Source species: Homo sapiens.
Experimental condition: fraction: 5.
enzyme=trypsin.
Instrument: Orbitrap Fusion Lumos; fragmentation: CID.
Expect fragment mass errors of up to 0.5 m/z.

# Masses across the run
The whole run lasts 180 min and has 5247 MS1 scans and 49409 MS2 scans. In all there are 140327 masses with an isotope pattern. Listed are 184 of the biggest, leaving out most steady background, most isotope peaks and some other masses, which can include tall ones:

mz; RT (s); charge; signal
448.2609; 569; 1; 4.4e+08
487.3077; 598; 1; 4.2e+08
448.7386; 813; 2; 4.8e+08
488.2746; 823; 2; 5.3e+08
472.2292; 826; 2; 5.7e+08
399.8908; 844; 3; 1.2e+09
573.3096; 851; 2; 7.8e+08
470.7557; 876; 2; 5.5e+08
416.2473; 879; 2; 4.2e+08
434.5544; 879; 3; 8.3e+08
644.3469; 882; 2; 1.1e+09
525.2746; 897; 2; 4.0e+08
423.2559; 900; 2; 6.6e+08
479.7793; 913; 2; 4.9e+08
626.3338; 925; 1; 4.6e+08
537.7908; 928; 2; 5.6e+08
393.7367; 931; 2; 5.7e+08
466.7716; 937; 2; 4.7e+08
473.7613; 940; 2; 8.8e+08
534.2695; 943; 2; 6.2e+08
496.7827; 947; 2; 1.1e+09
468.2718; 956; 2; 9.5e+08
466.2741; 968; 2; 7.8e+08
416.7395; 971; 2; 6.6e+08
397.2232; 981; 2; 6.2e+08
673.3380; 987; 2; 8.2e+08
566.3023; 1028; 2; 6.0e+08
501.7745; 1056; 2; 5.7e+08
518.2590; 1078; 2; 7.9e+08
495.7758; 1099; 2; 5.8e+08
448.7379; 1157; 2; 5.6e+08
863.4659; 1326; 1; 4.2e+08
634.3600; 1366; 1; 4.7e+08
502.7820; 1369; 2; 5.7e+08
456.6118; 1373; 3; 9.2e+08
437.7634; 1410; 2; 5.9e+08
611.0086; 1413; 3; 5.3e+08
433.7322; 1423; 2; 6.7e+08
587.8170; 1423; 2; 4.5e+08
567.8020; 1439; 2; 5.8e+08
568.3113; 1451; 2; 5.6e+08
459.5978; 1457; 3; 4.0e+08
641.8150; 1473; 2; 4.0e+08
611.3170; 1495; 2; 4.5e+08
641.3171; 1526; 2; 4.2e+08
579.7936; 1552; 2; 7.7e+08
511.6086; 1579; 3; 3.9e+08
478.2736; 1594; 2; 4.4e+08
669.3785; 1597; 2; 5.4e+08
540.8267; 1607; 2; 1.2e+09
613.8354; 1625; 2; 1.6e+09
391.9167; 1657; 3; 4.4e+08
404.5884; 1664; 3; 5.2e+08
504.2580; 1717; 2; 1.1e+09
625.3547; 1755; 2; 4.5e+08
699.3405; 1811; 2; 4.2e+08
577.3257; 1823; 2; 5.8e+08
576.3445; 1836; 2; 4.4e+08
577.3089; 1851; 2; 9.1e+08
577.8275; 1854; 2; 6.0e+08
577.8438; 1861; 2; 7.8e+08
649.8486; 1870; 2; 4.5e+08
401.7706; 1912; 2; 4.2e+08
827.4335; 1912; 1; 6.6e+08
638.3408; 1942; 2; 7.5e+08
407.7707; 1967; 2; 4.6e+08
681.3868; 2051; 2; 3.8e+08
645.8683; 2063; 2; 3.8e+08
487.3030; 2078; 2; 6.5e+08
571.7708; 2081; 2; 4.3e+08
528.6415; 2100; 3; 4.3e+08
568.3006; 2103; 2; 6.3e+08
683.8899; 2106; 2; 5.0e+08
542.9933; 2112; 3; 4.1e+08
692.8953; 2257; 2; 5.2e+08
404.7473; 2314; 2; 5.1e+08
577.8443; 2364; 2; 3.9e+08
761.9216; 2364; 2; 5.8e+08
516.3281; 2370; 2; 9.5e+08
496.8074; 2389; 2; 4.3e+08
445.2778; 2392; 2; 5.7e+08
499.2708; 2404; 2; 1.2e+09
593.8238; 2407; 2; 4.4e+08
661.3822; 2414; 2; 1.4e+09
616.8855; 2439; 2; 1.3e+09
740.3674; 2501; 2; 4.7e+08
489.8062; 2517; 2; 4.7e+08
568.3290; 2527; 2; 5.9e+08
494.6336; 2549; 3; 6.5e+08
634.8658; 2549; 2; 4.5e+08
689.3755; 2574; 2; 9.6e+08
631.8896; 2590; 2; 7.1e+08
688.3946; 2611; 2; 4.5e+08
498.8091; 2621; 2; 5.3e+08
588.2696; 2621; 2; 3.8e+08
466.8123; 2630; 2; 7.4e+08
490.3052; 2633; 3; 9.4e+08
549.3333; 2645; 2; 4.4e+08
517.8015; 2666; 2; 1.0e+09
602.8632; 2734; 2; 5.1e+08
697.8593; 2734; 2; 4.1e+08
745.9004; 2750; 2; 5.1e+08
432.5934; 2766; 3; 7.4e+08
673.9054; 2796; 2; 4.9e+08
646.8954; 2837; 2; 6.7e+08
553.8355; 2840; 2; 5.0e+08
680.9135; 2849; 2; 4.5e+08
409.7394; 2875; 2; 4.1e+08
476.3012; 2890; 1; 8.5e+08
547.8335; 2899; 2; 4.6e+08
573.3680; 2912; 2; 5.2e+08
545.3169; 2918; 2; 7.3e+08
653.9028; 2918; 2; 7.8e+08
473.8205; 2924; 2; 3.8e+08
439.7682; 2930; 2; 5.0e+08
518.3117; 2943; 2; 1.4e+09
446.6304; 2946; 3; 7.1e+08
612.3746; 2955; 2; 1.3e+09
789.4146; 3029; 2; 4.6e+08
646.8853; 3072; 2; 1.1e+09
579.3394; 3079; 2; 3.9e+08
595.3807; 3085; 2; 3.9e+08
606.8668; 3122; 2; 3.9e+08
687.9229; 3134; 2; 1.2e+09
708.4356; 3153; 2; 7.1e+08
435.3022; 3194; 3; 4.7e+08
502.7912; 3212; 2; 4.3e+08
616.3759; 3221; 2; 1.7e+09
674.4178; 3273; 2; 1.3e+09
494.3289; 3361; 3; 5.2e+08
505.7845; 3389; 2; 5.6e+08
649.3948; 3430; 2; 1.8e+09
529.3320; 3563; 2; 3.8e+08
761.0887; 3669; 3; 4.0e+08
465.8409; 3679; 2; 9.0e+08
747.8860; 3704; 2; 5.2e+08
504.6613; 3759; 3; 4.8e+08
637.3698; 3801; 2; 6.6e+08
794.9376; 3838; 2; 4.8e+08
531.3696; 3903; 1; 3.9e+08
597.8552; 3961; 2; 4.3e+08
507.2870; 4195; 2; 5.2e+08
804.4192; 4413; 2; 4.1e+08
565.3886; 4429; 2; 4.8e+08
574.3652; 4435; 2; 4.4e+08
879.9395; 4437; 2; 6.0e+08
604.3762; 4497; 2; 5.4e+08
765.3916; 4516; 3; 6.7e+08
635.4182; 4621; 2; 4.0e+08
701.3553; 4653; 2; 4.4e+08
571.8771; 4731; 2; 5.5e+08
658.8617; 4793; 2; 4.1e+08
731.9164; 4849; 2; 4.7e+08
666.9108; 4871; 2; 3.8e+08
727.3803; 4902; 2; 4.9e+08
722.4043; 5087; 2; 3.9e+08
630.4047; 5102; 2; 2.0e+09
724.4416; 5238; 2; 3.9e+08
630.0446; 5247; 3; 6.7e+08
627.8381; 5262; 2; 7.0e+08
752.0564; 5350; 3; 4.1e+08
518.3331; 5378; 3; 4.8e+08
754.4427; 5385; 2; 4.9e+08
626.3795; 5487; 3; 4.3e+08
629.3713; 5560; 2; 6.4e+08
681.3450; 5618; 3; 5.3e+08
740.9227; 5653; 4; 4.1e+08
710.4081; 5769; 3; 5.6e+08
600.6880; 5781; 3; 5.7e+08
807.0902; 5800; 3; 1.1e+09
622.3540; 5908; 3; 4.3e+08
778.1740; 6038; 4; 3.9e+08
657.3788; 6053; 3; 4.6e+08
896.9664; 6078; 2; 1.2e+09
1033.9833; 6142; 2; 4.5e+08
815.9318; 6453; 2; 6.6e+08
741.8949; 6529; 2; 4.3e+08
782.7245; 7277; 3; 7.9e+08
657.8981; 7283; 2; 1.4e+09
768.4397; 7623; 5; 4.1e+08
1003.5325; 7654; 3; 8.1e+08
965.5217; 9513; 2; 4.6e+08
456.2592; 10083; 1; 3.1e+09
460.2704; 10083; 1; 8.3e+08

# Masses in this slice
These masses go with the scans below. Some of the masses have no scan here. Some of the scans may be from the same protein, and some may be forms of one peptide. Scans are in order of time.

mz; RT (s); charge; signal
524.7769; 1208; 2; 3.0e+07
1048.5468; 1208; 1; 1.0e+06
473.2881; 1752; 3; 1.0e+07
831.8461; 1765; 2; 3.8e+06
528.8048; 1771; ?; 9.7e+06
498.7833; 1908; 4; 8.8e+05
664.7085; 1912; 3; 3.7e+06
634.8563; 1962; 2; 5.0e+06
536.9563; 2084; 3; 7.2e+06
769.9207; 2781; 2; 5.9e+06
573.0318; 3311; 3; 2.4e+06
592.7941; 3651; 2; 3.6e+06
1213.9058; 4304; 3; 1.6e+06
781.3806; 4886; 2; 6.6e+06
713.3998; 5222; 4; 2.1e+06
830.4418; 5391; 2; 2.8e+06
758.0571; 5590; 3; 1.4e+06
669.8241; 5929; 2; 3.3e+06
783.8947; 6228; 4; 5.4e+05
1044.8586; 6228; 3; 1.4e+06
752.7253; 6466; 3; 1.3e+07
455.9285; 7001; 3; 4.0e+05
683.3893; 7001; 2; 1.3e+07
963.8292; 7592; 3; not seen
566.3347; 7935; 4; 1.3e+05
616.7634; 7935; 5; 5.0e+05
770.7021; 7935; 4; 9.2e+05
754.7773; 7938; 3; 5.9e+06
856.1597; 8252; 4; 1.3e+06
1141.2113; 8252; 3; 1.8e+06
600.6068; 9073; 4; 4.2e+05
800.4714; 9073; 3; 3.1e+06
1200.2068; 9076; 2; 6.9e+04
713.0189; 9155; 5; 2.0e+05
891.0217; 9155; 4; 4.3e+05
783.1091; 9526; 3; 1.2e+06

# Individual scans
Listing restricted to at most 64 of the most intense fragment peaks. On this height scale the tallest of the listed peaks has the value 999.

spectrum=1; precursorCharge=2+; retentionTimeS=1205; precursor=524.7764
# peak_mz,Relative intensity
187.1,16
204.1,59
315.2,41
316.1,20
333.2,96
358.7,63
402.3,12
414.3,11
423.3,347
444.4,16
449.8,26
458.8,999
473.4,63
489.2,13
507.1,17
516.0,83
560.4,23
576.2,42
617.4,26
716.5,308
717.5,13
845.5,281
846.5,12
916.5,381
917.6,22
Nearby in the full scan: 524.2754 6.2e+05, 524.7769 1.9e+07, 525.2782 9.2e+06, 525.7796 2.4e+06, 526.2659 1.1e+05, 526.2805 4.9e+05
Candidates, best first:
  (tmt)-TAASGVEAN [0.99]
Source protein: PDZ and LIM domain protein 1 (PDLIM1, O00151)
Peak identities: y2-NH3+ at 187.1, y2+ at 204.1, y3-H2O+ at 315.2, y3+ at 333.2, b2+ at 402.3, b3+ at 473.4, p-H2O++ at 516.0, b4+ at 560.4, y6+ at 576.2, b5+ at 617.4, b6+ at 716.5, b6+ isotope at 717.5, b7+ at 845.5, b7+ isotope at 846.5, b8+ at 916.5, b8+ isotope at 917.6

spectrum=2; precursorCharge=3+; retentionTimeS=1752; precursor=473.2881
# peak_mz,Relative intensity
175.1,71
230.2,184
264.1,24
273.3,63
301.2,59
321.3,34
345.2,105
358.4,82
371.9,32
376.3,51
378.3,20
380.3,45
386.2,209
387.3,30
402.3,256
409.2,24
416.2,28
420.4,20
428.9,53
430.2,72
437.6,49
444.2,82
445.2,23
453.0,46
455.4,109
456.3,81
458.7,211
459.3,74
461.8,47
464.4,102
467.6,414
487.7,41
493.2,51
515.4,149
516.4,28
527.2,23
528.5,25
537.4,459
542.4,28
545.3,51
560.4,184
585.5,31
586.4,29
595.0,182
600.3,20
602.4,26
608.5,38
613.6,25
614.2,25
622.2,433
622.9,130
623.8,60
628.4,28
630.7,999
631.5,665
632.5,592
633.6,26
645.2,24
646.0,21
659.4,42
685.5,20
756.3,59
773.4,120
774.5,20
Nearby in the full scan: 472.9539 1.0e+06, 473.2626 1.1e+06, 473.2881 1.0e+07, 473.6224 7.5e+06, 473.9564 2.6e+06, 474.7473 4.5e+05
Candidates, best first:
  (tmt)-DVTNGGIK(tmt)R [0.99]
Source protein: Beta/gamma crystallin domain-containing protein 1 (CRYBG1, Q9Y4K1)
Peak identities: y1+ at 175.1, b1+ at 345.2, y5++ at 380.3, b2+ at 444.2, b2+ isotope at 445.2, p-H2O+++ at 467.6, y2-NH3+ at 515.4, y2-NH3+ isotope at 516.4, y8++ at 537.4, b3+ at 545.3, b8++ at 622.2, b4+ at 659.4, b6+ at 773.4, b6+ isotope at 774.5

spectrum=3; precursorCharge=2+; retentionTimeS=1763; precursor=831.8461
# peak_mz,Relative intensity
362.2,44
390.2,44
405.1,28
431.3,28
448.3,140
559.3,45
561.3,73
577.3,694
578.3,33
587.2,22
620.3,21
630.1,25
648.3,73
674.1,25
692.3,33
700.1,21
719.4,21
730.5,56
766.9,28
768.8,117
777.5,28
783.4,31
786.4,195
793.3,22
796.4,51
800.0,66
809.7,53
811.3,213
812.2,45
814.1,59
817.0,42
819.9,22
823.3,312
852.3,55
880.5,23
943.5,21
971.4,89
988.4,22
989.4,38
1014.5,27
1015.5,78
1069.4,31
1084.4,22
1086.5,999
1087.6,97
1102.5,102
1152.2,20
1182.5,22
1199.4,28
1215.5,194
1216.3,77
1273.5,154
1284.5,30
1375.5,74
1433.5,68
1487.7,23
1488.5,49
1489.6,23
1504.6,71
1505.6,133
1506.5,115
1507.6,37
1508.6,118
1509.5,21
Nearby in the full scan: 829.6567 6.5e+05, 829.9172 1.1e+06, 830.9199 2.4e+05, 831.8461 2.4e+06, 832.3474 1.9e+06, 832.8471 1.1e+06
Candidates, best first:
  (tmt)-C(cam)GNSYC(cam)DEC(cam)IR [0.99]
Source protein: E3 ubiquitin-protein ligase RBBP6 (RBBP6, Q7Z6E9)
Peak identities: a1+ at 362.2, b1+ at 390.2, y3+ at 448.3, y4-H2O+ at 559.3, b3+ at 561.3, y4+ at 577.3, y4+ isotope at 578.3, a4+ at 620.3, b4+ at 648.3, y5+ at 692.3, a5+ at 783.4, b5+ at 811.3, b5+ isotope at 812.2, p-H2O++ at 823.3, y6+ at 852.3, b6+ at 971.4, y7+ at 1015.5, b7-NH3+ at 1069.4, y8-H2O+ at 1084.4, b7+ at 1086.5, b7+ isotope at 1087.6, y8+ at 1102.5, y9-NH3+ at 1199.4, b8+ at 1215.5, b8+ isotope at 1216.3, y10+ at 1273.5, b9+ at 1375.5, b10+ at 1488.5, b10+ isotope at 1489.6

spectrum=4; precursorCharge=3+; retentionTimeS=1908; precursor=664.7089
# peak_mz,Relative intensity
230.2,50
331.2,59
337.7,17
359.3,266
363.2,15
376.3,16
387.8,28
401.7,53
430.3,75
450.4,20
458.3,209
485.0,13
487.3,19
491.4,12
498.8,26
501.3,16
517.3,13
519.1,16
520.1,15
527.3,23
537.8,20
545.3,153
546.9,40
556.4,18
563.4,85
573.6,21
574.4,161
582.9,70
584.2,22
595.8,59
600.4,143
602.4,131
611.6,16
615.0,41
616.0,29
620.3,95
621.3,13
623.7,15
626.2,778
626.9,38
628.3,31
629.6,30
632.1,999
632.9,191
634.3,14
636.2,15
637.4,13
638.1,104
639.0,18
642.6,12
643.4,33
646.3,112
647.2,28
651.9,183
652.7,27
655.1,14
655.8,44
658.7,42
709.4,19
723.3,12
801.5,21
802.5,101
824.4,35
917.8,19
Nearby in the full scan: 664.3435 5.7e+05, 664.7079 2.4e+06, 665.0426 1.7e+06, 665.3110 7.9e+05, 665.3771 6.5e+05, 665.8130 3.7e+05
Candidates, best first:
  (tmt)-SK(tmt)QPPPASS(ph)PTK(tmt) [0.85]
  (tmt)-SK(tmt)QPPPAS(ph)SPTK(tmt) [0.10]
Localization is not certain.
Source protein: Beta/gamma crystallin domain-containing protein 1 (CRYBG1, Q9Y4K1)
Peak identities (first sequence): y1-NH3+ at 359.3, y9-H3PO4++ at 546.9, y3+ at 574.4, b7++ at 582.9, y9++ at 595.8, b8++ at 626.2, p-H3PO4+++ at 632.1, y4-H3PO4+ at 643.4, a2+ at 646.3, y6-H3PO4+ at 801.5, b3+ at 802.5

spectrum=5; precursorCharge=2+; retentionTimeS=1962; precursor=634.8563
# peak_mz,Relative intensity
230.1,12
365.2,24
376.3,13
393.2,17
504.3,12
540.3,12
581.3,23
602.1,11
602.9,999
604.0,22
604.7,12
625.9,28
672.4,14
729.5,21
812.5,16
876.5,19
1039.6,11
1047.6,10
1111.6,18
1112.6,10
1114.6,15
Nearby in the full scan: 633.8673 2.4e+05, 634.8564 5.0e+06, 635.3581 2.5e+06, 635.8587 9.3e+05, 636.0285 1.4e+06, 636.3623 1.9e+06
Candidates, best first:
  (tmt)-YM(ox)GPAGAK(tmt) [0.90]
Source protein: DNA mismatch repair protein Msh2 (MSH2, P43246)
Peak identities: y1+ at 376.3, b1+ at 393.2, y3+ at 504.3, p-H2O++ at 625.9, y6+ at 729.5

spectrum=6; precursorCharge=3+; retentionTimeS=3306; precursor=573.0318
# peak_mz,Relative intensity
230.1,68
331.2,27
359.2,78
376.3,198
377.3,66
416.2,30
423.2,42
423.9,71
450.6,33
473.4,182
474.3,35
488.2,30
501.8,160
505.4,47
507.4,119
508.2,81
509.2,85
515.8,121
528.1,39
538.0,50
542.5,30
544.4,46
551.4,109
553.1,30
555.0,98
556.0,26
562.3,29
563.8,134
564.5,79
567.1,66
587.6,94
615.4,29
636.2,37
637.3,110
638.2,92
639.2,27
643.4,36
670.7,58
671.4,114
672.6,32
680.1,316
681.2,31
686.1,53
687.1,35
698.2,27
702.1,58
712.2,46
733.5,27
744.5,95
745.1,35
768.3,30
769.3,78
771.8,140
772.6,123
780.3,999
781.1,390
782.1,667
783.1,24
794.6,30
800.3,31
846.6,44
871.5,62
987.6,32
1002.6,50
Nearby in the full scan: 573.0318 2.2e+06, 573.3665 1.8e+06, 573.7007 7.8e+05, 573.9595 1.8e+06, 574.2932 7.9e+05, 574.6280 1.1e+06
Candidates, best first:
  (tmt)-DK(tmt)ISLSAPAK(tmt) [0.75]
Source protein: E3 ubiquitin-protein ligase RBBP6 (RBBP6, Q7Z6E9), if the peptide is right
Peak identities: y1+ at 376.3, y1+ isotope at 377.3, y3+ at 544.4, b7++ at 587.6, y4+ at 615.4, b9++ at 671.4

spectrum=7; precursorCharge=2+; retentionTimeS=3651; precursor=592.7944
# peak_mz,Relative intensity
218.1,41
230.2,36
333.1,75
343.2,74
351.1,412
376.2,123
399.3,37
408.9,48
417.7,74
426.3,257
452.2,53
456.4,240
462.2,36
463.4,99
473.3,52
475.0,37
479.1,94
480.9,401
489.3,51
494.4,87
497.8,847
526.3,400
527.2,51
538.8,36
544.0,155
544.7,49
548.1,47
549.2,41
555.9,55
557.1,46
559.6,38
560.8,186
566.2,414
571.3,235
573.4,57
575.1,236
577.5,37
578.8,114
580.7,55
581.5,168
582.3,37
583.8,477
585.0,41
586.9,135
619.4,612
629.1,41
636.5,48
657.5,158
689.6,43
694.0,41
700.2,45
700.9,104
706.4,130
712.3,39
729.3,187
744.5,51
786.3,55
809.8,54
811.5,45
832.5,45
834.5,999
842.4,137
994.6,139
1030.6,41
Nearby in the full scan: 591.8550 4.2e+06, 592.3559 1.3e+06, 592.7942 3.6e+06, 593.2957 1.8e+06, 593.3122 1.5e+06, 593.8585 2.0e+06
Candidates, best first:
  (tmt)-ILYSQC(cam)GD [0.99]
Source protein: Myosin light polypeptide 6 (MYL6, P60660) (or a close relative)
Peak identities: y3-H2O+ at 333.1, b1+ at 343.2, y3+ at 351.1, b2+ at 456.4, y4-NH3+ at 462.2, y4+ at 479.1, y5-H2O+ at 548.1, y5+ at 566.2, p-H2O++ at 583.8, b3+ at 619.4, b4+ at 706.4, y6-NH3+ at 712.3, y6+ at 729.3, b5+ at 834.5, y7+ at 842.4, b6+ at 994.6

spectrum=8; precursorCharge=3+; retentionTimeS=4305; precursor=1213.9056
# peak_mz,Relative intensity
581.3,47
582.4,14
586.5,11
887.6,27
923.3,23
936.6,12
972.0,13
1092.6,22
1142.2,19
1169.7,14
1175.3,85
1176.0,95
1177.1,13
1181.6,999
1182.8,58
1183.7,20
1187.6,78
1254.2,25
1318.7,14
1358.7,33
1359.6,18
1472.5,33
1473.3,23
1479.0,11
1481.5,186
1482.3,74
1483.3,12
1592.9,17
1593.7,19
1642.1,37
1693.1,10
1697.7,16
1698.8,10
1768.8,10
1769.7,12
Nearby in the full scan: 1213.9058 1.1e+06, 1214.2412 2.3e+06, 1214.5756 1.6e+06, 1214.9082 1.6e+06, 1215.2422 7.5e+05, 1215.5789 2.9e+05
Candidates, best first:
  (tmt)-GAPGS(ph)PTQERPAGGLGEAPNGAPSVC(cam)AEEGSLGPR [0.60]
Source protein: Beta/gamma crystallin domain-containing protein 1 (CRYBG1, Q9Y4K1), if the peptide is right
Peak identities: b5-H3PO4+ at 581.3, b5-H3PO4+ isotope at 582.4, b17-H3PO4++ at 887.6, b18-H3PO4++ at 923.3, b22-H3PO4++ at 1092.6, y25++ at 1176.0, p-H3PO4+++ at 1181.6, y13+ at 1358.7, y13+ isotope at 1359.6, y30++ at 1481.5, y33++ at 1642.1, y17+ at 1697.7, y17+ isotope at 1698.8, y18+ at 1768.8, y18+ isotope at 1769.7

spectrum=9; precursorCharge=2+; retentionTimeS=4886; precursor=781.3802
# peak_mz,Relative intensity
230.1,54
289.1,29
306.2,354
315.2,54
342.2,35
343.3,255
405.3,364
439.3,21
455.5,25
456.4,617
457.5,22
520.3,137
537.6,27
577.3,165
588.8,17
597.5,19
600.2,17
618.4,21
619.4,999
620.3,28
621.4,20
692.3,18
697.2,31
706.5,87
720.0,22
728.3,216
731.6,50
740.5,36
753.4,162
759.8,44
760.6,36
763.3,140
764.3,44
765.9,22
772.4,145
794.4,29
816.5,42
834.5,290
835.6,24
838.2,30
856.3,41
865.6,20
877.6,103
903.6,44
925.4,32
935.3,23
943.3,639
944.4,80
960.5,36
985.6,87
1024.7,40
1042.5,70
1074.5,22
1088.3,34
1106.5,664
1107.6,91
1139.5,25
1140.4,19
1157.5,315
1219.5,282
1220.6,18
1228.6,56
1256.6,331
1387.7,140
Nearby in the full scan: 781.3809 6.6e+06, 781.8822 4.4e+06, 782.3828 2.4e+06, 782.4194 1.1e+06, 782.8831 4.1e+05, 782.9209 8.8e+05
Compared with scan 7, this peptide measures about 377.17 Da heavier. Recurring here: that scan's b1+, b2+, b3+, b4+ and b5+. Shifted by that mass: scan 7's y3+ to 728.3 (y6+ here), y4+ to 856.3 (y7+ here), y5+ to 943.3 (y8+ here), y6+ to 1106.5 (y9+ here), y7+ to 1219.5 (y10+ here).
Candidates, best first:
  (tmt)-ILYSQC(triox)GDVMR [0.90]
Source protein: Myosin light polypeptide 6 (MYL6, P60660) (or a close relative)
Peak identities: y2+ at 306.2, a1+ at 315.2, b1+ at 343.3, y3+ at 405.3, b2-NH3+ at 439.3, b2+ at 456.4, b2+ isotope at 457.5, y4+ at 520.3, y5+ at 577.3, b3+ at 619.4, b3+ isotope at 620.3, b4+ at 706.5, y6+ at 728.3, p-H2O++ at 772.4, b5-H2O+ at 816.5, b5+ at 834.5, b5+ isotope at 835.6, y7+ at 856.3, y8-H2O+ at 925.4, y8+ at 943.3, y8+ isotope at 944.4, b6+ at 985.6, b7+ at 1042.5, y9-H2O+ at 1088.3, y9+ at 1106.5, y9+ isotope at 1107.6, b8-H2O+ at 1139.5, b8-H2O+ isotope at 1140.4, b8+ at 1157.5, y10+ at 1219.5, y10+ isotope at 1220.6, a9+ at 1228.6, b9+ at 1256.6, b10+ at 1387.7

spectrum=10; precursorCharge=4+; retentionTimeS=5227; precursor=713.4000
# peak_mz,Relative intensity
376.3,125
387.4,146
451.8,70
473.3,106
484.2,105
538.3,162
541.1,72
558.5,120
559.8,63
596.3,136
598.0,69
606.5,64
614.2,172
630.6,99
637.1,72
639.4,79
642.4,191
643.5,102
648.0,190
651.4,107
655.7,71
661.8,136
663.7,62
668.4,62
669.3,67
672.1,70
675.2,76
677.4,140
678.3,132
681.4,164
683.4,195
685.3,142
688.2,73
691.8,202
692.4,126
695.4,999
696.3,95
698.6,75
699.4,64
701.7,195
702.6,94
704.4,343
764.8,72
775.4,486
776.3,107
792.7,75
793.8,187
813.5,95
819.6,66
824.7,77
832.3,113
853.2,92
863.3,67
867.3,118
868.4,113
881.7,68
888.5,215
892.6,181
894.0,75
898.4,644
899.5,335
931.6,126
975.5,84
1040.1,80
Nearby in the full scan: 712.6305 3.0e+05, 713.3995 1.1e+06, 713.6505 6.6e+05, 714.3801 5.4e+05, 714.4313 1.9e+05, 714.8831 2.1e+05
Candidates, best first:
  (tmt)-K(tmt)GEESEGFLNPELLETSRK(tmt) [0.90]
Source protein: E3 ubiquitin-protein ligase RBBP6 (RBBP6, Q7Z6E9)
Peak identities: y1+ at 376.3, b3++ at 387.4, b4++ at 451.8, y7++ at 538.3, y9++ at 651.4, b8++ at 661.8, b10++ at 775.4, y13++ at 867.3, b12++ at 888.5, y14++ at 931.6

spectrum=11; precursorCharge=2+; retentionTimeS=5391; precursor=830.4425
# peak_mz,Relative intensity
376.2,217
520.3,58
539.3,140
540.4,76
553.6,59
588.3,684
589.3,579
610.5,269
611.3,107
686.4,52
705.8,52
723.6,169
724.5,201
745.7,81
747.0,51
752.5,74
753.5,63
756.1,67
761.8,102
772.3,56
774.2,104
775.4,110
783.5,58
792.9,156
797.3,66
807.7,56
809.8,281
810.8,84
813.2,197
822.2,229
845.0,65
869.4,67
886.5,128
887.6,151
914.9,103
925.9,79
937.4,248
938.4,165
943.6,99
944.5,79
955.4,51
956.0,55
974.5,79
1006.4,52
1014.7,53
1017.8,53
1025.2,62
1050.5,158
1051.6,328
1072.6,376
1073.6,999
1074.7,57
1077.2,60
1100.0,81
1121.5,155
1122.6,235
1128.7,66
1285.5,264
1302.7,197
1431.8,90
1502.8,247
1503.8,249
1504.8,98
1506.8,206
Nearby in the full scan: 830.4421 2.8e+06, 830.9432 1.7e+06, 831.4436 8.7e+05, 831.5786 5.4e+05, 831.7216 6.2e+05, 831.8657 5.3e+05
Candidates, best first:
  (tmt)-ENDWYLAYK(tmt) [0.99]
Source protein: DNA mismatch repair protein Msh2 (MSH2, P43246)
Peak identities: y1+ at 376.2, y2+ at 539.3, b3+ at 588.3, y3+ at 610.5, y3+ isotope at 611.3, y4+ at 723.6, b4+ at 774.2, y5-NH3+ at 869.4, y5+ at 886.5, b5+ at 937.4, b5+ isotope at 938.4, b6+ at 1050.5, y6+ at 1072.6, b7+ at 1121.5

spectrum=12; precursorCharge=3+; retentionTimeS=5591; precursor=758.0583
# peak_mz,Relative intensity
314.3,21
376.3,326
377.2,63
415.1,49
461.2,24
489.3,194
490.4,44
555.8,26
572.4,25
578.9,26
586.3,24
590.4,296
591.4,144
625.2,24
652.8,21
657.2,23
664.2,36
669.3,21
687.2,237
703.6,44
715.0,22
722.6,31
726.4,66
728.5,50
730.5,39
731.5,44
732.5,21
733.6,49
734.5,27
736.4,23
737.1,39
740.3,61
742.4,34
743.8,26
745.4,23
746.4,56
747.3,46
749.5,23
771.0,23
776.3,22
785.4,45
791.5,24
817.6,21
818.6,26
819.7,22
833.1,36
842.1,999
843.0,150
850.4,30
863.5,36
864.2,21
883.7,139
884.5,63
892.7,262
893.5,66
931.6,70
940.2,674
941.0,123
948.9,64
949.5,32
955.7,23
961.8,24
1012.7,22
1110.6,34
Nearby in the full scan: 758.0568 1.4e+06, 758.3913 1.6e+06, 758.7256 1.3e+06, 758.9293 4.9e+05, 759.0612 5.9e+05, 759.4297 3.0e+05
Candidates, best first:
  (tmt)-QM(ox)PFTEMSEENITIK(tmt) [0.98]
Source protein: DNA mismatch repair protein Msh2 (MSH2, P43246)
Peak identities: y1+ at 376.3, y1+ isotope at 377.2, y2+ at 489.3, y2+ isotope at 490.4, y3-H2O+ at 572.4, y3+ at 590.4, y3+ isotope at 591.4, b4+ at 749.5, y5+ at 817.6, b12++ at 842.1, b5+ at 850.4, b13-H2O++ at 883.7, b13++ at 892.7, b14-H2O++ at 940.2, b7+ at 1110.6

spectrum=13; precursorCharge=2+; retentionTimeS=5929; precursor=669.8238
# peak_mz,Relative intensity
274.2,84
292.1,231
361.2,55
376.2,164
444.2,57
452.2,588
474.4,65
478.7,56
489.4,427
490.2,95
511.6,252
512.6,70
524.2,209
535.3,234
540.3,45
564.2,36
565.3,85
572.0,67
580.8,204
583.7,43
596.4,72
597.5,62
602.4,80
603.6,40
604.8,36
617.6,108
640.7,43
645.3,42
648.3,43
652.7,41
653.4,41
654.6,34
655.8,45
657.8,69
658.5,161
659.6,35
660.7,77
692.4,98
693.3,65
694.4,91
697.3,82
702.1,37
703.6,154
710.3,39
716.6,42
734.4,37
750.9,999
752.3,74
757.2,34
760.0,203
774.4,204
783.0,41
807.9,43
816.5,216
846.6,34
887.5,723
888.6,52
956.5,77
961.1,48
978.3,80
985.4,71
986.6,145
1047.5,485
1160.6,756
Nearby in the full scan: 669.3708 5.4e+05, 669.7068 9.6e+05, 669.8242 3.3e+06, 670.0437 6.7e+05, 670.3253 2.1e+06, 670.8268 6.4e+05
Candidates, best first:
  (tmt)-MLGNEIC(cam)LC(cam) [0.99]
Source protein: Ras-related protein Rab-21 (RAB21, Q9UL25)
Peak identities: y2-H2O+ at 274.2, y2+ at 292.1, b1+ at 361.2, y3+ at 452.2, b2+ at 474.4, y4+ at 565.3, b4+ at 645.3, y5+ at 694.4, b5+ at 774.4, b6+ at 887.5, b6+ isotope at 888.6, b7+ at 1047.5, b8+ at 1160.6

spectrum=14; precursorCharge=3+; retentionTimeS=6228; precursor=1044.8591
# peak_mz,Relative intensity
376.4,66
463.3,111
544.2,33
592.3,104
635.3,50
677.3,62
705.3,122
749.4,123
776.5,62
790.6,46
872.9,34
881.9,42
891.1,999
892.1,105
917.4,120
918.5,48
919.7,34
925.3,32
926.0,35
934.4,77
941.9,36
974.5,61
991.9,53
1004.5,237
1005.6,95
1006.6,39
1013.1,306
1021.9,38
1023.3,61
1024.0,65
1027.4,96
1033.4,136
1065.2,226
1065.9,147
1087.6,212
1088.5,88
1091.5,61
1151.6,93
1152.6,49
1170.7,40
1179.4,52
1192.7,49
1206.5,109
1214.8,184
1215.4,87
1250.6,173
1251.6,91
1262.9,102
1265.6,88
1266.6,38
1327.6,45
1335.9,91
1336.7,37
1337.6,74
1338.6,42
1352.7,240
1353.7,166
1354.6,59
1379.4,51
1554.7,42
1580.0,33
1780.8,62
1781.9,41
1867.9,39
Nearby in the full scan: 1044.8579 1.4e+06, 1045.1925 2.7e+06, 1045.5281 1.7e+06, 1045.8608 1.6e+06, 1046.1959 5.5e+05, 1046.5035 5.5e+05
Candidates, best first:
  (tmt)-QYNNPAGLYSSENISNFNNALESK(tmt) [0.99]
Source protein: PDZ and LIM domain protein 1 (PDLIM1, O00151)
Peak identities: y1+ at 376.4, y2+ at 463.3, y3+ at 592.3, b3+ at 635.3, y4+ at 705.3, b4+ at 749.4, y5+ at 776.5, y12++ at 790.6, b14-H2O++ at 881.9, b14++ at 891.1, b6+ at 917.4, b6+ isotope at 918.5, b15++ at 934.4, y15++ at 941.9, b7+ at 974.5, y7+ at 1004.5, y7+ isotope at 1005.6, b17++ at 1065.2, b8+ at 1087.6, b8+ isotope at 1088.5, y8+ at 1151.6, y8+ isotope at 1152.6, y20++ at 1192.7, b20++ at 1214.8, b9+ at 1250.6, b9+ isotope at 1251.6, y9+ at 1265.6, y9+ isotope at 1266.6, b22++ at 1335.9, b10+ at 1337.6, b10+ isotope at 1338.6, y10+ at 1352.7, y10+ isotope at 1353.7, b14+ at 1780.8, b14+ isotope at 1781.9, b15+ at 1867.9

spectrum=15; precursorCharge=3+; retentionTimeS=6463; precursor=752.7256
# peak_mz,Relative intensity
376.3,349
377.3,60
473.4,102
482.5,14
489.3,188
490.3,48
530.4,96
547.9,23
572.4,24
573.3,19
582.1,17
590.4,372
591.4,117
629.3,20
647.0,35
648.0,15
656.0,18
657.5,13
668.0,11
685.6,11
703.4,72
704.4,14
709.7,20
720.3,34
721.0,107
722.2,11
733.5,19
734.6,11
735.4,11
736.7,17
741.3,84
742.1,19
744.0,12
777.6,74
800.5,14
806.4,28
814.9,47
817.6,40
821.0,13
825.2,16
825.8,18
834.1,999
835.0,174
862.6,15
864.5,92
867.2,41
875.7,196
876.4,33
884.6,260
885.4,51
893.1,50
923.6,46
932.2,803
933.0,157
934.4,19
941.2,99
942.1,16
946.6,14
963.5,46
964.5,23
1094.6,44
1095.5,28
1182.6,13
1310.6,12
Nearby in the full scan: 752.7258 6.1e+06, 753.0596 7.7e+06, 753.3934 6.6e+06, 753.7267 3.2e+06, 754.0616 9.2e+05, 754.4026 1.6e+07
Relative to scan 12, the neutral mass is about 16.00 Da lighter. Shared peaks include scan 12's y1+, y2+, y3+ and y5+. Shifted by that mass, divided by the ion's charge: that scan's b7+ to 1094.6, b12++ to 834.1.
Candidates, best first:
  (tmt)-QMPFTEMSEENITIK(tmt) [0.99]
Source protein: DNA mismatch repair protein Msh2 (MSH2, P43246)
Peak identities: y1+ at 376.3, y1+ isotope at 377.3, y2+ at 489.3, y2+ isotope at 490.3, b7++ at 547.9, y3-H2O+ at 572.4, y3+ at 590.4, y4+ at 703.4, y4+ isotope at 704.4, b10++ at 720.3, b11++ at 777.6, y5+ at 817.6, b12++ at 834.1, y13-H2O++ or b13-H2O++ at 875.7, y13++ or b13++ at 884.6, b14-H2O++ at 932.2, b14++ or y14-H2O++ at 941.2, b6+ at 963.5, b6+ isotope at 964.5, b7+ at 1094.6, b7+ isotope at 1095.5, b9+ at 1310.6

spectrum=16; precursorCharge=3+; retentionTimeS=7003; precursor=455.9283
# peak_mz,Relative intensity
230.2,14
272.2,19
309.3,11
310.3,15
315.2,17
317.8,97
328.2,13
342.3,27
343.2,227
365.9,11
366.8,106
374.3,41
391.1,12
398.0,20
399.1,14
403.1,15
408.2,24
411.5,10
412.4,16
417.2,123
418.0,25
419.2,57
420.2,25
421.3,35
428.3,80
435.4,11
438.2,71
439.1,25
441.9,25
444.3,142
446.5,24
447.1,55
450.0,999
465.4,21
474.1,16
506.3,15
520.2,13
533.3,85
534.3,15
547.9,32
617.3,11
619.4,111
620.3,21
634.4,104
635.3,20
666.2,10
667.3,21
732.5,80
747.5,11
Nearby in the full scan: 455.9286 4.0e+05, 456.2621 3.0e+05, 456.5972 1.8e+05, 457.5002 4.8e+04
Candidates, best first:
  (tmt)-FELLTNFPR [0.99]
Source protein: UBX domain-containing protein 7 (UBXN7, O94888)
Peak identities: y5++ at 317.8, b4++ at 366.8, y6++ at 374.3, b5++ at 417.2, y3+ at 419.2, p-H2O+++ at 450.0, b6-H2O++ at 465.4, y4+ at 533.3, y4+ isotope at 534.3, b7++ at 547.9, b3+ at 619.4, b3+ isotope at 620.3, y5+ at 634.4, y5+ isotope at 635.3, b4+ at 732.5

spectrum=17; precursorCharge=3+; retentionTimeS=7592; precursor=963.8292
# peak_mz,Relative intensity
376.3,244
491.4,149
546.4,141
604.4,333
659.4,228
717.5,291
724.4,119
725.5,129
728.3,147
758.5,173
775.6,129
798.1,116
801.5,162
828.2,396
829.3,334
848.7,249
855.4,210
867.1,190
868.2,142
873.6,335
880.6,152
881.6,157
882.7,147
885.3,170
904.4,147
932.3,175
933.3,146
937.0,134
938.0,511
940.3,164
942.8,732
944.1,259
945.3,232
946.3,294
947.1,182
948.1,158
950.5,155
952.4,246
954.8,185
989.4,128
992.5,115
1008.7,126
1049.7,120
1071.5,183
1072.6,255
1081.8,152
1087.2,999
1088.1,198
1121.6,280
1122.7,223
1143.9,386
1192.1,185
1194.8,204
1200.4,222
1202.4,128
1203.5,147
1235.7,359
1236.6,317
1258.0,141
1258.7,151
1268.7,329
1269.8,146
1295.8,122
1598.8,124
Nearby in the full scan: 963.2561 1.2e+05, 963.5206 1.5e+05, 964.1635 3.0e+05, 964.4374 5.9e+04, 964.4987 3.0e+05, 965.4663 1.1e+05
Candidates, best first:
  (tmt)-SGVWVAYENPDFTGEQYILDK(tmt) [0.99]
Source protein: Beta/gamma crystallin domain-containing protein 1 (CRYBG1, Q9Y4K1)
Peak identities: y1+ at 376.3, y2+ at 491.4, y3+ at 604.4, b4+ at 659.4, y4+ at 717.5, b11++ at 724.4, b5+ at 758.5, b12++ at 798.1, a6+ at 801.5, y12++ at 828.2, b13++ at 848.7, y5+ at 880.6, y13++ at 885.3, b7+ at 992.5, y6+ at 1008.7, b17++ at 1087.2, b8+ at 1121.6, b8+ isotope at 1122.7, b18++ at 1143.9, y8+ at 1194.8, b9+ at 1235.7, b9+ isotope at 1236.6, y19++ at 1258.7, y9+ at 1295.8

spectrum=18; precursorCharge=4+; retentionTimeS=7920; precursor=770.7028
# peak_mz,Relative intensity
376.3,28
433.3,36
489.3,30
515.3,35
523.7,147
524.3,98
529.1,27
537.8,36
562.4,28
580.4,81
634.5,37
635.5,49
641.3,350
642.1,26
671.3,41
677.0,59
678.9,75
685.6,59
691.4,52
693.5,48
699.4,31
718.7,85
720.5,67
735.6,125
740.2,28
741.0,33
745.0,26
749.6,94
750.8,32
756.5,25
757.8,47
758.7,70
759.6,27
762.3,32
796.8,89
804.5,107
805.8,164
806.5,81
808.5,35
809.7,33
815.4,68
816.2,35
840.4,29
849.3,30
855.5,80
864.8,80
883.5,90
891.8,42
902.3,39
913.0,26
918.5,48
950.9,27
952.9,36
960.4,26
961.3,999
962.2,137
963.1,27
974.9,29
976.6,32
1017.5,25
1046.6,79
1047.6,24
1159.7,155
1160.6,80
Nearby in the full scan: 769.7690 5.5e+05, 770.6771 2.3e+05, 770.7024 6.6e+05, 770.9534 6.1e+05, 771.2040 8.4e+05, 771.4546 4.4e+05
Candidates, best first:
  (tmt)-LYQGINQLPNVIQALEK(tmt)HEGK(tmt) [0.99]
Source protein: DNA mismatch repair protein Msh2 (MSH2, P43246)
Peak identities: y1+ at 376.3, y2+ at 433.3, y3+ at 562.4, b8++ at 580.4, b3+ at 634.5, y13+++ at 641.3, b4+ at 691.4, y4+ at 699.4, b11++ at 735.6, y9++ at 749.6, b5+ at 804.5, y10++ at 805.8, y11++ at 855.5, b19+++ at 883.5, b6+ at 918.5, y13++ at 961.3, b7+ at 1046.6, b7+ isotope at 1047.6, b8+ at 1159.7, b8+ isotope at 1160.6

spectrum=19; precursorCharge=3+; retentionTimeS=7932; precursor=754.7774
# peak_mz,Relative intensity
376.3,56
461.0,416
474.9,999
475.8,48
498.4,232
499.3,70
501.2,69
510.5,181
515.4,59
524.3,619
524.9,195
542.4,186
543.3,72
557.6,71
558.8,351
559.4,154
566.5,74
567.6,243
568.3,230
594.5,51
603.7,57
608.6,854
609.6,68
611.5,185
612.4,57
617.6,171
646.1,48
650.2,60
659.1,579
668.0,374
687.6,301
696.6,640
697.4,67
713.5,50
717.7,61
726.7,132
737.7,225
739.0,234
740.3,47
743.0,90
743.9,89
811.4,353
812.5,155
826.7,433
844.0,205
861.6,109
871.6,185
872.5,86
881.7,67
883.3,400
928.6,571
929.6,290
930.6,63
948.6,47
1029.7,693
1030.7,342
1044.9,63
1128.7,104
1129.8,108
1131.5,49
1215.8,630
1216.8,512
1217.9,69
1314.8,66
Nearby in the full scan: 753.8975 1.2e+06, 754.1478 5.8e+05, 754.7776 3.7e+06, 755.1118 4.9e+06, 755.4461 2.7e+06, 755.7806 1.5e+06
Candidates, best first:
  (tmt)-IAQPGDHVSVTGIFLPILR [0.99]
Source protein: DNA replication licensing factor MCM7 (MCM7, P33993)
Peak identities: b7++ at 474.9, y4+ at 498.4, y4+ isotope at 499.3, y9++ at 515.4, b8++ or b3-H2O+ at 524.3, b3+ at 542.4, b3+ isotope at 543.3, b9-H2O++ at 558.8, b9++ at 567.6, y11++ at 608.6, y5+ at 611.5, y5+ isotope at 612.4, b10++ at 617.6, b11-H2O++ at 659.1, b11++ at 668.0, b12-H2O++ at 687.6, b12++ at 696.6, y13++ at 726.7, b6+ at 811.4, b14++ at 826.7, y7+ at 871.6, y7+ isotope at 872.5, b15++ at 883.3, y8+ at 928.6, y8+ isotope at 929.6, b7+ at 948.6, y9+ at 1029.7, y9+ isotope at 1030.7, y10+ at 1128.7, y11+ at 1215.8, y11+ isotope at 1216.8, y12+ at 1314.8

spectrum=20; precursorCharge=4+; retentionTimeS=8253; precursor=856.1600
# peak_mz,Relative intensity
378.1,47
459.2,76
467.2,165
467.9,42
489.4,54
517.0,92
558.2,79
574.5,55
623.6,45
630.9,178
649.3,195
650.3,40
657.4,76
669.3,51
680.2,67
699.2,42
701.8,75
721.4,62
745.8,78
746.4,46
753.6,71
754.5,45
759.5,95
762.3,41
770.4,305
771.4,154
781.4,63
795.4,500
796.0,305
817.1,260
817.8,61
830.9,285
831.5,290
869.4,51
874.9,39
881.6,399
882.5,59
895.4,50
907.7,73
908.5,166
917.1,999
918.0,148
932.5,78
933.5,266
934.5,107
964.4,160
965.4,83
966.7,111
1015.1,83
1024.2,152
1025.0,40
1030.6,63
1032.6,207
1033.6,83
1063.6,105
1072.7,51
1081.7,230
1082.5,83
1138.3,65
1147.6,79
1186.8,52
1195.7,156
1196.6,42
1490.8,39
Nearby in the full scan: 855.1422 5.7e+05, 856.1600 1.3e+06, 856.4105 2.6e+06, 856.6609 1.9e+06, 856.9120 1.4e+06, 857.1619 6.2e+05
Candidates, best first:
  (tmt)-EQVALYVDLDDVAEDDPELVDSIC(cam)ENAR [0.99]
Source protein: DNA replication licensing factor MCM7 (MCM7, P33993)
Peak identities: a2+ at 459.2, b6++ at 467.2, y4+ at 489.4, b7++ at 517.0, b9++ at 630.9, y5+ at 649.3, y5+ isotope at 650.3, b4+ at 657.4, y12++ at 701.8, y13++ at 759.5, y6+ at 762.3, b5+ at 770.4, b5+ isotope at 771.4, b12++ at 795.4, y14++ at 817.1, b13++ at 830.9, y15++ at 881.6, b14++ at 895.4, y16++ at 917.1, b6+ at 933.5, b6+ isotope at 934.5, y8+ at 964.4, y8+ isotope at 965.4, y17++ at 966.7, y18-H2O++ at 1015.1, y18++ at 1024.2, b7+ at 1032.6, b7+ isotope at 1033.6, y9+ at 1063.6, y19++ at 1081.7, b8+ at 1147.6, y21++ at 1195.7, b11+ at 1490.8

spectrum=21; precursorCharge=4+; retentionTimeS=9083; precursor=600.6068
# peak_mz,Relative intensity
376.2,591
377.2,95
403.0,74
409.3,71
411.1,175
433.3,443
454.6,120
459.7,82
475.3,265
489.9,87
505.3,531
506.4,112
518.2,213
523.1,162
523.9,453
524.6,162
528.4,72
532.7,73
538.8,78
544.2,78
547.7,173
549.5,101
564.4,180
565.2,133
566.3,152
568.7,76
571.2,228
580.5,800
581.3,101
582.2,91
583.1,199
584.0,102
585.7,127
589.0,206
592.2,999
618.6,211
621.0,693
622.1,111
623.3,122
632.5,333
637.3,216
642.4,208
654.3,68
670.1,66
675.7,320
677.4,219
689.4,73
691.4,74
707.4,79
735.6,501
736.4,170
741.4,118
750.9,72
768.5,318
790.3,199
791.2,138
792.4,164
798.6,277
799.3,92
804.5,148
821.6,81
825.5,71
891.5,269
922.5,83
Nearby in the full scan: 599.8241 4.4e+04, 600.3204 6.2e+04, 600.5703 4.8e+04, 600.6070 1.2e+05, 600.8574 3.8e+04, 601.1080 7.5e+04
Compared with scan 18, this peptide measures about 680.38 Da lighter. Shared peaks include that scan's b4+, b5+, b8++, b11++ and y1+. Shifted by that mass, divided by the ion's charge: scan 18's y9++ to 409.3 (y5++ here), y13++ to 621.0 (y9++ here).
Candidates, best first:
  (tmt)-LYQGINQLPNVIQALEK(tmt) [0.99]
Source protein: DNA mismatch repair protein Msh2 (MSH2, P43246)
Peak identities: y1+ at 376.2, y1+ isotope at 377.2, y5++ at 409.3, y2+ at 505.3, b8++ at 580.5, y9++ at 621.0, y4+ at 689.4, b4+ at 691.4, b11++ at 735.6, y11++ at 741.4, y12++ at 798.6, b5+ at 804.5, b14++ at 891.5

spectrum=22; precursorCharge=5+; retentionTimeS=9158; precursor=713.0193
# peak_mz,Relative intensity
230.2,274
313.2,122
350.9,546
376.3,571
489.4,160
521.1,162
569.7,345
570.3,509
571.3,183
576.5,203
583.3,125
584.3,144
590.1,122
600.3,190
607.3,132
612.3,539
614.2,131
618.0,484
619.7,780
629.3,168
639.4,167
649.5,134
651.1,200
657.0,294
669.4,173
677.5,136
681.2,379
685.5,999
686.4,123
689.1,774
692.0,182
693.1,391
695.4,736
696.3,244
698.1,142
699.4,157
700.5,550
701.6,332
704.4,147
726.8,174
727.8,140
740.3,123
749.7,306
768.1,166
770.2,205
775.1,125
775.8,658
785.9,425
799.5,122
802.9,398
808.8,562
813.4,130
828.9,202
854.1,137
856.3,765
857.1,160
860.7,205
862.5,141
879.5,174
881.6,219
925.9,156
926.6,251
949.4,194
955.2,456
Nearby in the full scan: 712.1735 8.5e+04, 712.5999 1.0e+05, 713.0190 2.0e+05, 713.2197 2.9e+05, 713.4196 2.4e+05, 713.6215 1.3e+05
Candidates, best first:
  (tmt)-NLISPDLGVVFLNVPENLK(tmt)NPEPNIK(tmt) [0.99]
Source protein: Microtubule-associated protein 1B (MAP1B, P46821)
Peak identities: y4++ at 350.9, y1+ at 376.3, y2+ at 489.4, b3+ at 570.3, b3+ isotope at 571.3, b4-H2O+ at 639.4, y14+++ at 689.1, y8++ at 699.4, y4+ at 700.5, y16+++ at 775.8, y17+++ at 808.8, b14++ at 856.3, y6+ at 926.6

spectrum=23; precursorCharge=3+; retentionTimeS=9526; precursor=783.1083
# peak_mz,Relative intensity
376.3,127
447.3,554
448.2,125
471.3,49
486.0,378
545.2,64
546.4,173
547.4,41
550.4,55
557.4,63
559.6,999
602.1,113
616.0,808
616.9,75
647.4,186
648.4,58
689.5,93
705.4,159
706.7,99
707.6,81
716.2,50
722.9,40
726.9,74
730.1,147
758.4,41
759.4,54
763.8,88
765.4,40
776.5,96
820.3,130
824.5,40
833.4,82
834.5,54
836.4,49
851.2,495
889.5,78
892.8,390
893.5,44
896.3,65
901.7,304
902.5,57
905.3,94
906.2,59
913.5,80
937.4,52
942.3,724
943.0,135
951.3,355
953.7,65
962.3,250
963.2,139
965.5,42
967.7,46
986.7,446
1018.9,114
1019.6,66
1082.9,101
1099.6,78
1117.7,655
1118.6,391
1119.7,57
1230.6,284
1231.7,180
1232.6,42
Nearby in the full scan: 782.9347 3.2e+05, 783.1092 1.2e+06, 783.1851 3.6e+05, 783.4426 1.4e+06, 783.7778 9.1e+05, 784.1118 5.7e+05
Candidates, best first:
  (tmt)-VLDFEHFLPMLQ(deam)TVAK(tmt) [0.98]
Source protein: Myosin light polypeptide 6 (MYL6, P60660)
Peak identities: y1+ at 376.3, y2+ at 447.3, y2+ isotope at 448.2, b6++ at 486.0, y3+ at 546.4, y3+ isotope at 547.4, b3+ at 557.4, y8++ at 559.6, y9++ or b8++ at 616.0, y4+ at 647.4, y4+ isotope at 648.4, y10++ at 689.5, b10++ at 730.1, y5+ at 776.5, b5+ at 833.4, b5+ isotope at 834.5, b12++ at 851.2, y6+ at 889.5, y13++ at 896.3, b13++ at 901.7, b14++ at 951.3, y14++ at 953.7, b15++ at 986.7, y8+ at 1117.7, y8+ isotope at 1118.6, b8+ or y9+ at 1230.6

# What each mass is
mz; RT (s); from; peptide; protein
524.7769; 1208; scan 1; (tmt)-TAASGVEAN; PDLIM1
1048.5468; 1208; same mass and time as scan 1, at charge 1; (tmt)-TAASGVEAN; PDLIM1
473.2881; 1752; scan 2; (tmt)-DVTNGGIK(tmt)R; CRYBG1
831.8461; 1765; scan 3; (tmt)-C(cam)GNSYC(cam)DEC(cam)IR; RBBP6
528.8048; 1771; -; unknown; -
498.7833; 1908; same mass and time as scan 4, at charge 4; (tmt)-SK(tmt)QPPPASS(ph)PTK(tmt) (site uncertain); CRYBG1
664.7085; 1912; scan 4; (tmt)-SK(tmt)QPPPASS(ph)PTK(tmt) (site uncertain); CRYBG1
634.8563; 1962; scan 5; (tmt)-YM(ox)GPAGAK(tmt); MSH2
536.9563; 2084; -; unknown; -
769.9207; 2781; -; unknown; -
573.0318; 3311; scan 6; (tmt)-DK(tmt)ISLSAPAK(tmt) (uncertain); RBBP6, if the peptide is right
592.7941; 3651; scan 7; (tmt)-ILYSQC(cam)GD; MYL6 (or a close relative)
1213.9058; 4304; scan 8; (tmt)-GAPGS(ph)PTQERPAGGLGEAPNGAPSVC(cam)AEEGSLGPR (uncertain); CRYBG1, if the peptide is right
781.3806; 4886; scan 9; (tmt)-ILYSQC(triox)GDVMR; MYL6 (or a close relative)
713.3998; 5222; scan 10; (tmt)-K(tmt)GEESEGFLNPELLETSRK(tmt); RBBP6
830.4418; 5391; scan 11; (tmt)-ENDWYLAYK(tmt); MSH2
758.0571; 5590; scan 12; (tmt)-QM(ox)PFTEMSEENITIK(tmt); MSH2
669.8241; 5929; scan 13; (tmt)-MLGNEIC(cam)LC(cam); RAB21
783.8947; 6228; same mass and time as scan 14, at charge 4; (tmt)-QYNNPAGLYSSENISNFNNALESK(tmt); PDLIM1
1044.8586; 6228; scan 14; (tmt)-QYNNPAGLYSSENISNFNNALESK(tmt); PDLIM1
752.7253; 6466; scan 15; (tmt)-QMPFTEMSEENITIK(tmt); MSH2
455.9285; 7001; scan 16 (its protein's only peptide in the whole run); (tmt)-FELLTNFPR; UBXN7 (rests on one peptide)
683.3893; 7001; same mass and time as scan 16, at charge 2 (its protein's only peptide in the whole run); (tmt)-FELLTNFPR; UBXN7 (rests on one peptide)
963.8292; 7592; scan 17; (tmt)-SGVWVAYENPDFTGEQYILDK(tmt); CRYBG1
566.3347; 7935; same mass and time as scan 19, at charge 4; (tmt)-IAQPGDHVSVTGIFLPILR; MCM7
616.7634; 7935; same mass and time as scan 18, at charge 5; (tmt)-LYQGINQLPNVIQALEK(tmt)HEGK(tmt); MSH2
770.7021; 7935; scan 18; (tmt)-LYQGINQLPNVIQALEK(tmt)HEGK(tmt); MSH2
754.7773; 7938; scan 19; (tmt)-IAQPGDHVSVTGIFLPILR; MCM7
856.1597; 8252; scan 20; (tmt)-EQVALYVDLDDVAEDDPELVDSIC(cam)ENAR; MCM7
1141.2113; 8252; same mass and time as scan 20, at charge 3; (tmt)-EQVALYVDLDDVAEDDPELVDSIC(cam)ENAR; MCM7
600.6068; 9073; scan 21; (tmt)-LYQGINQLPNVIQALEK(tmt); MSH2
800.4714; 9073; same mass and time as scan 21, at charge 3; (tmt)-LYQGINQLPNVIQALEK(tmt); MSH2
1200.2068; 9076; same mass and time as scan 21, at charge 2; (tmt)-LYQGINQLPNVIQALEK(tmt); MSH2
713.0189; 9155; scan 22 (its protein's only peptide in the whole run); (tmt)-NLISPDLGVVFLNVPENLK(tmt)NPEPNIK(tmt); MAP1B (rests on one peptide)
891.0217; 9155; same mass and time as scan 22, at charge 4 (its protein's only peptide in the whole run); (tmt)-NLISPDLGVVFLNVPENLK(tmt)NPEPNIK(tmt); MAP1B (rests on one peptide)
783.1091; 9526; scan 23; (tmt)-VLDFEHFLPMLQ(deam)TVAK(tmt); MYL6

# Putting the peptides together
- Scans 1 and 14: 2 peptides of PDZ and LIM domain protein 1 (PDLIM1, O00151). These scans cover residues 143-175 of its 329 residues.
- Scans 2, 4 and 17: 3 peptides of Beta/gamma crystallin domain-containing protein 1 (CRYBG1, Q9Y4K1). These scans cover residues 503-514, 1226-1234 and 1769-1789 of its 2131 residues. Scan 8 may belong here too.
- Scans 3 and 10: 2 peptides of E3 ubiquitin-protein ligase RBBP6 (RBBP6, Q7Z6E9). These scans cover residues 275-285 and 941-959 of its 1792 residues. Scan 6 may belong here too.
- Scans 5, 11, 12, 15, 18 and 21: 5 peptides of DNA mismatch repair protein Msh2 (MSH2, P43246). These scans cover residues 66-73, 114-122, 407-427 and 893-907 of its 934 residues.
- Scans 7, 9 and 23: 3 peptides of Myosin light polypeptide 6 (MYL6, P60660). These scans cover residues 27-37 and 64-79 of its 151 residues. 2 of the peptides could also come from a close relative.
- Scans 19 and 20: 2 peptides of DNA replication licensing factor MCM7 (MCM7, P33993). These scans cover residues 44-71 and 264-282 of its 719 residues.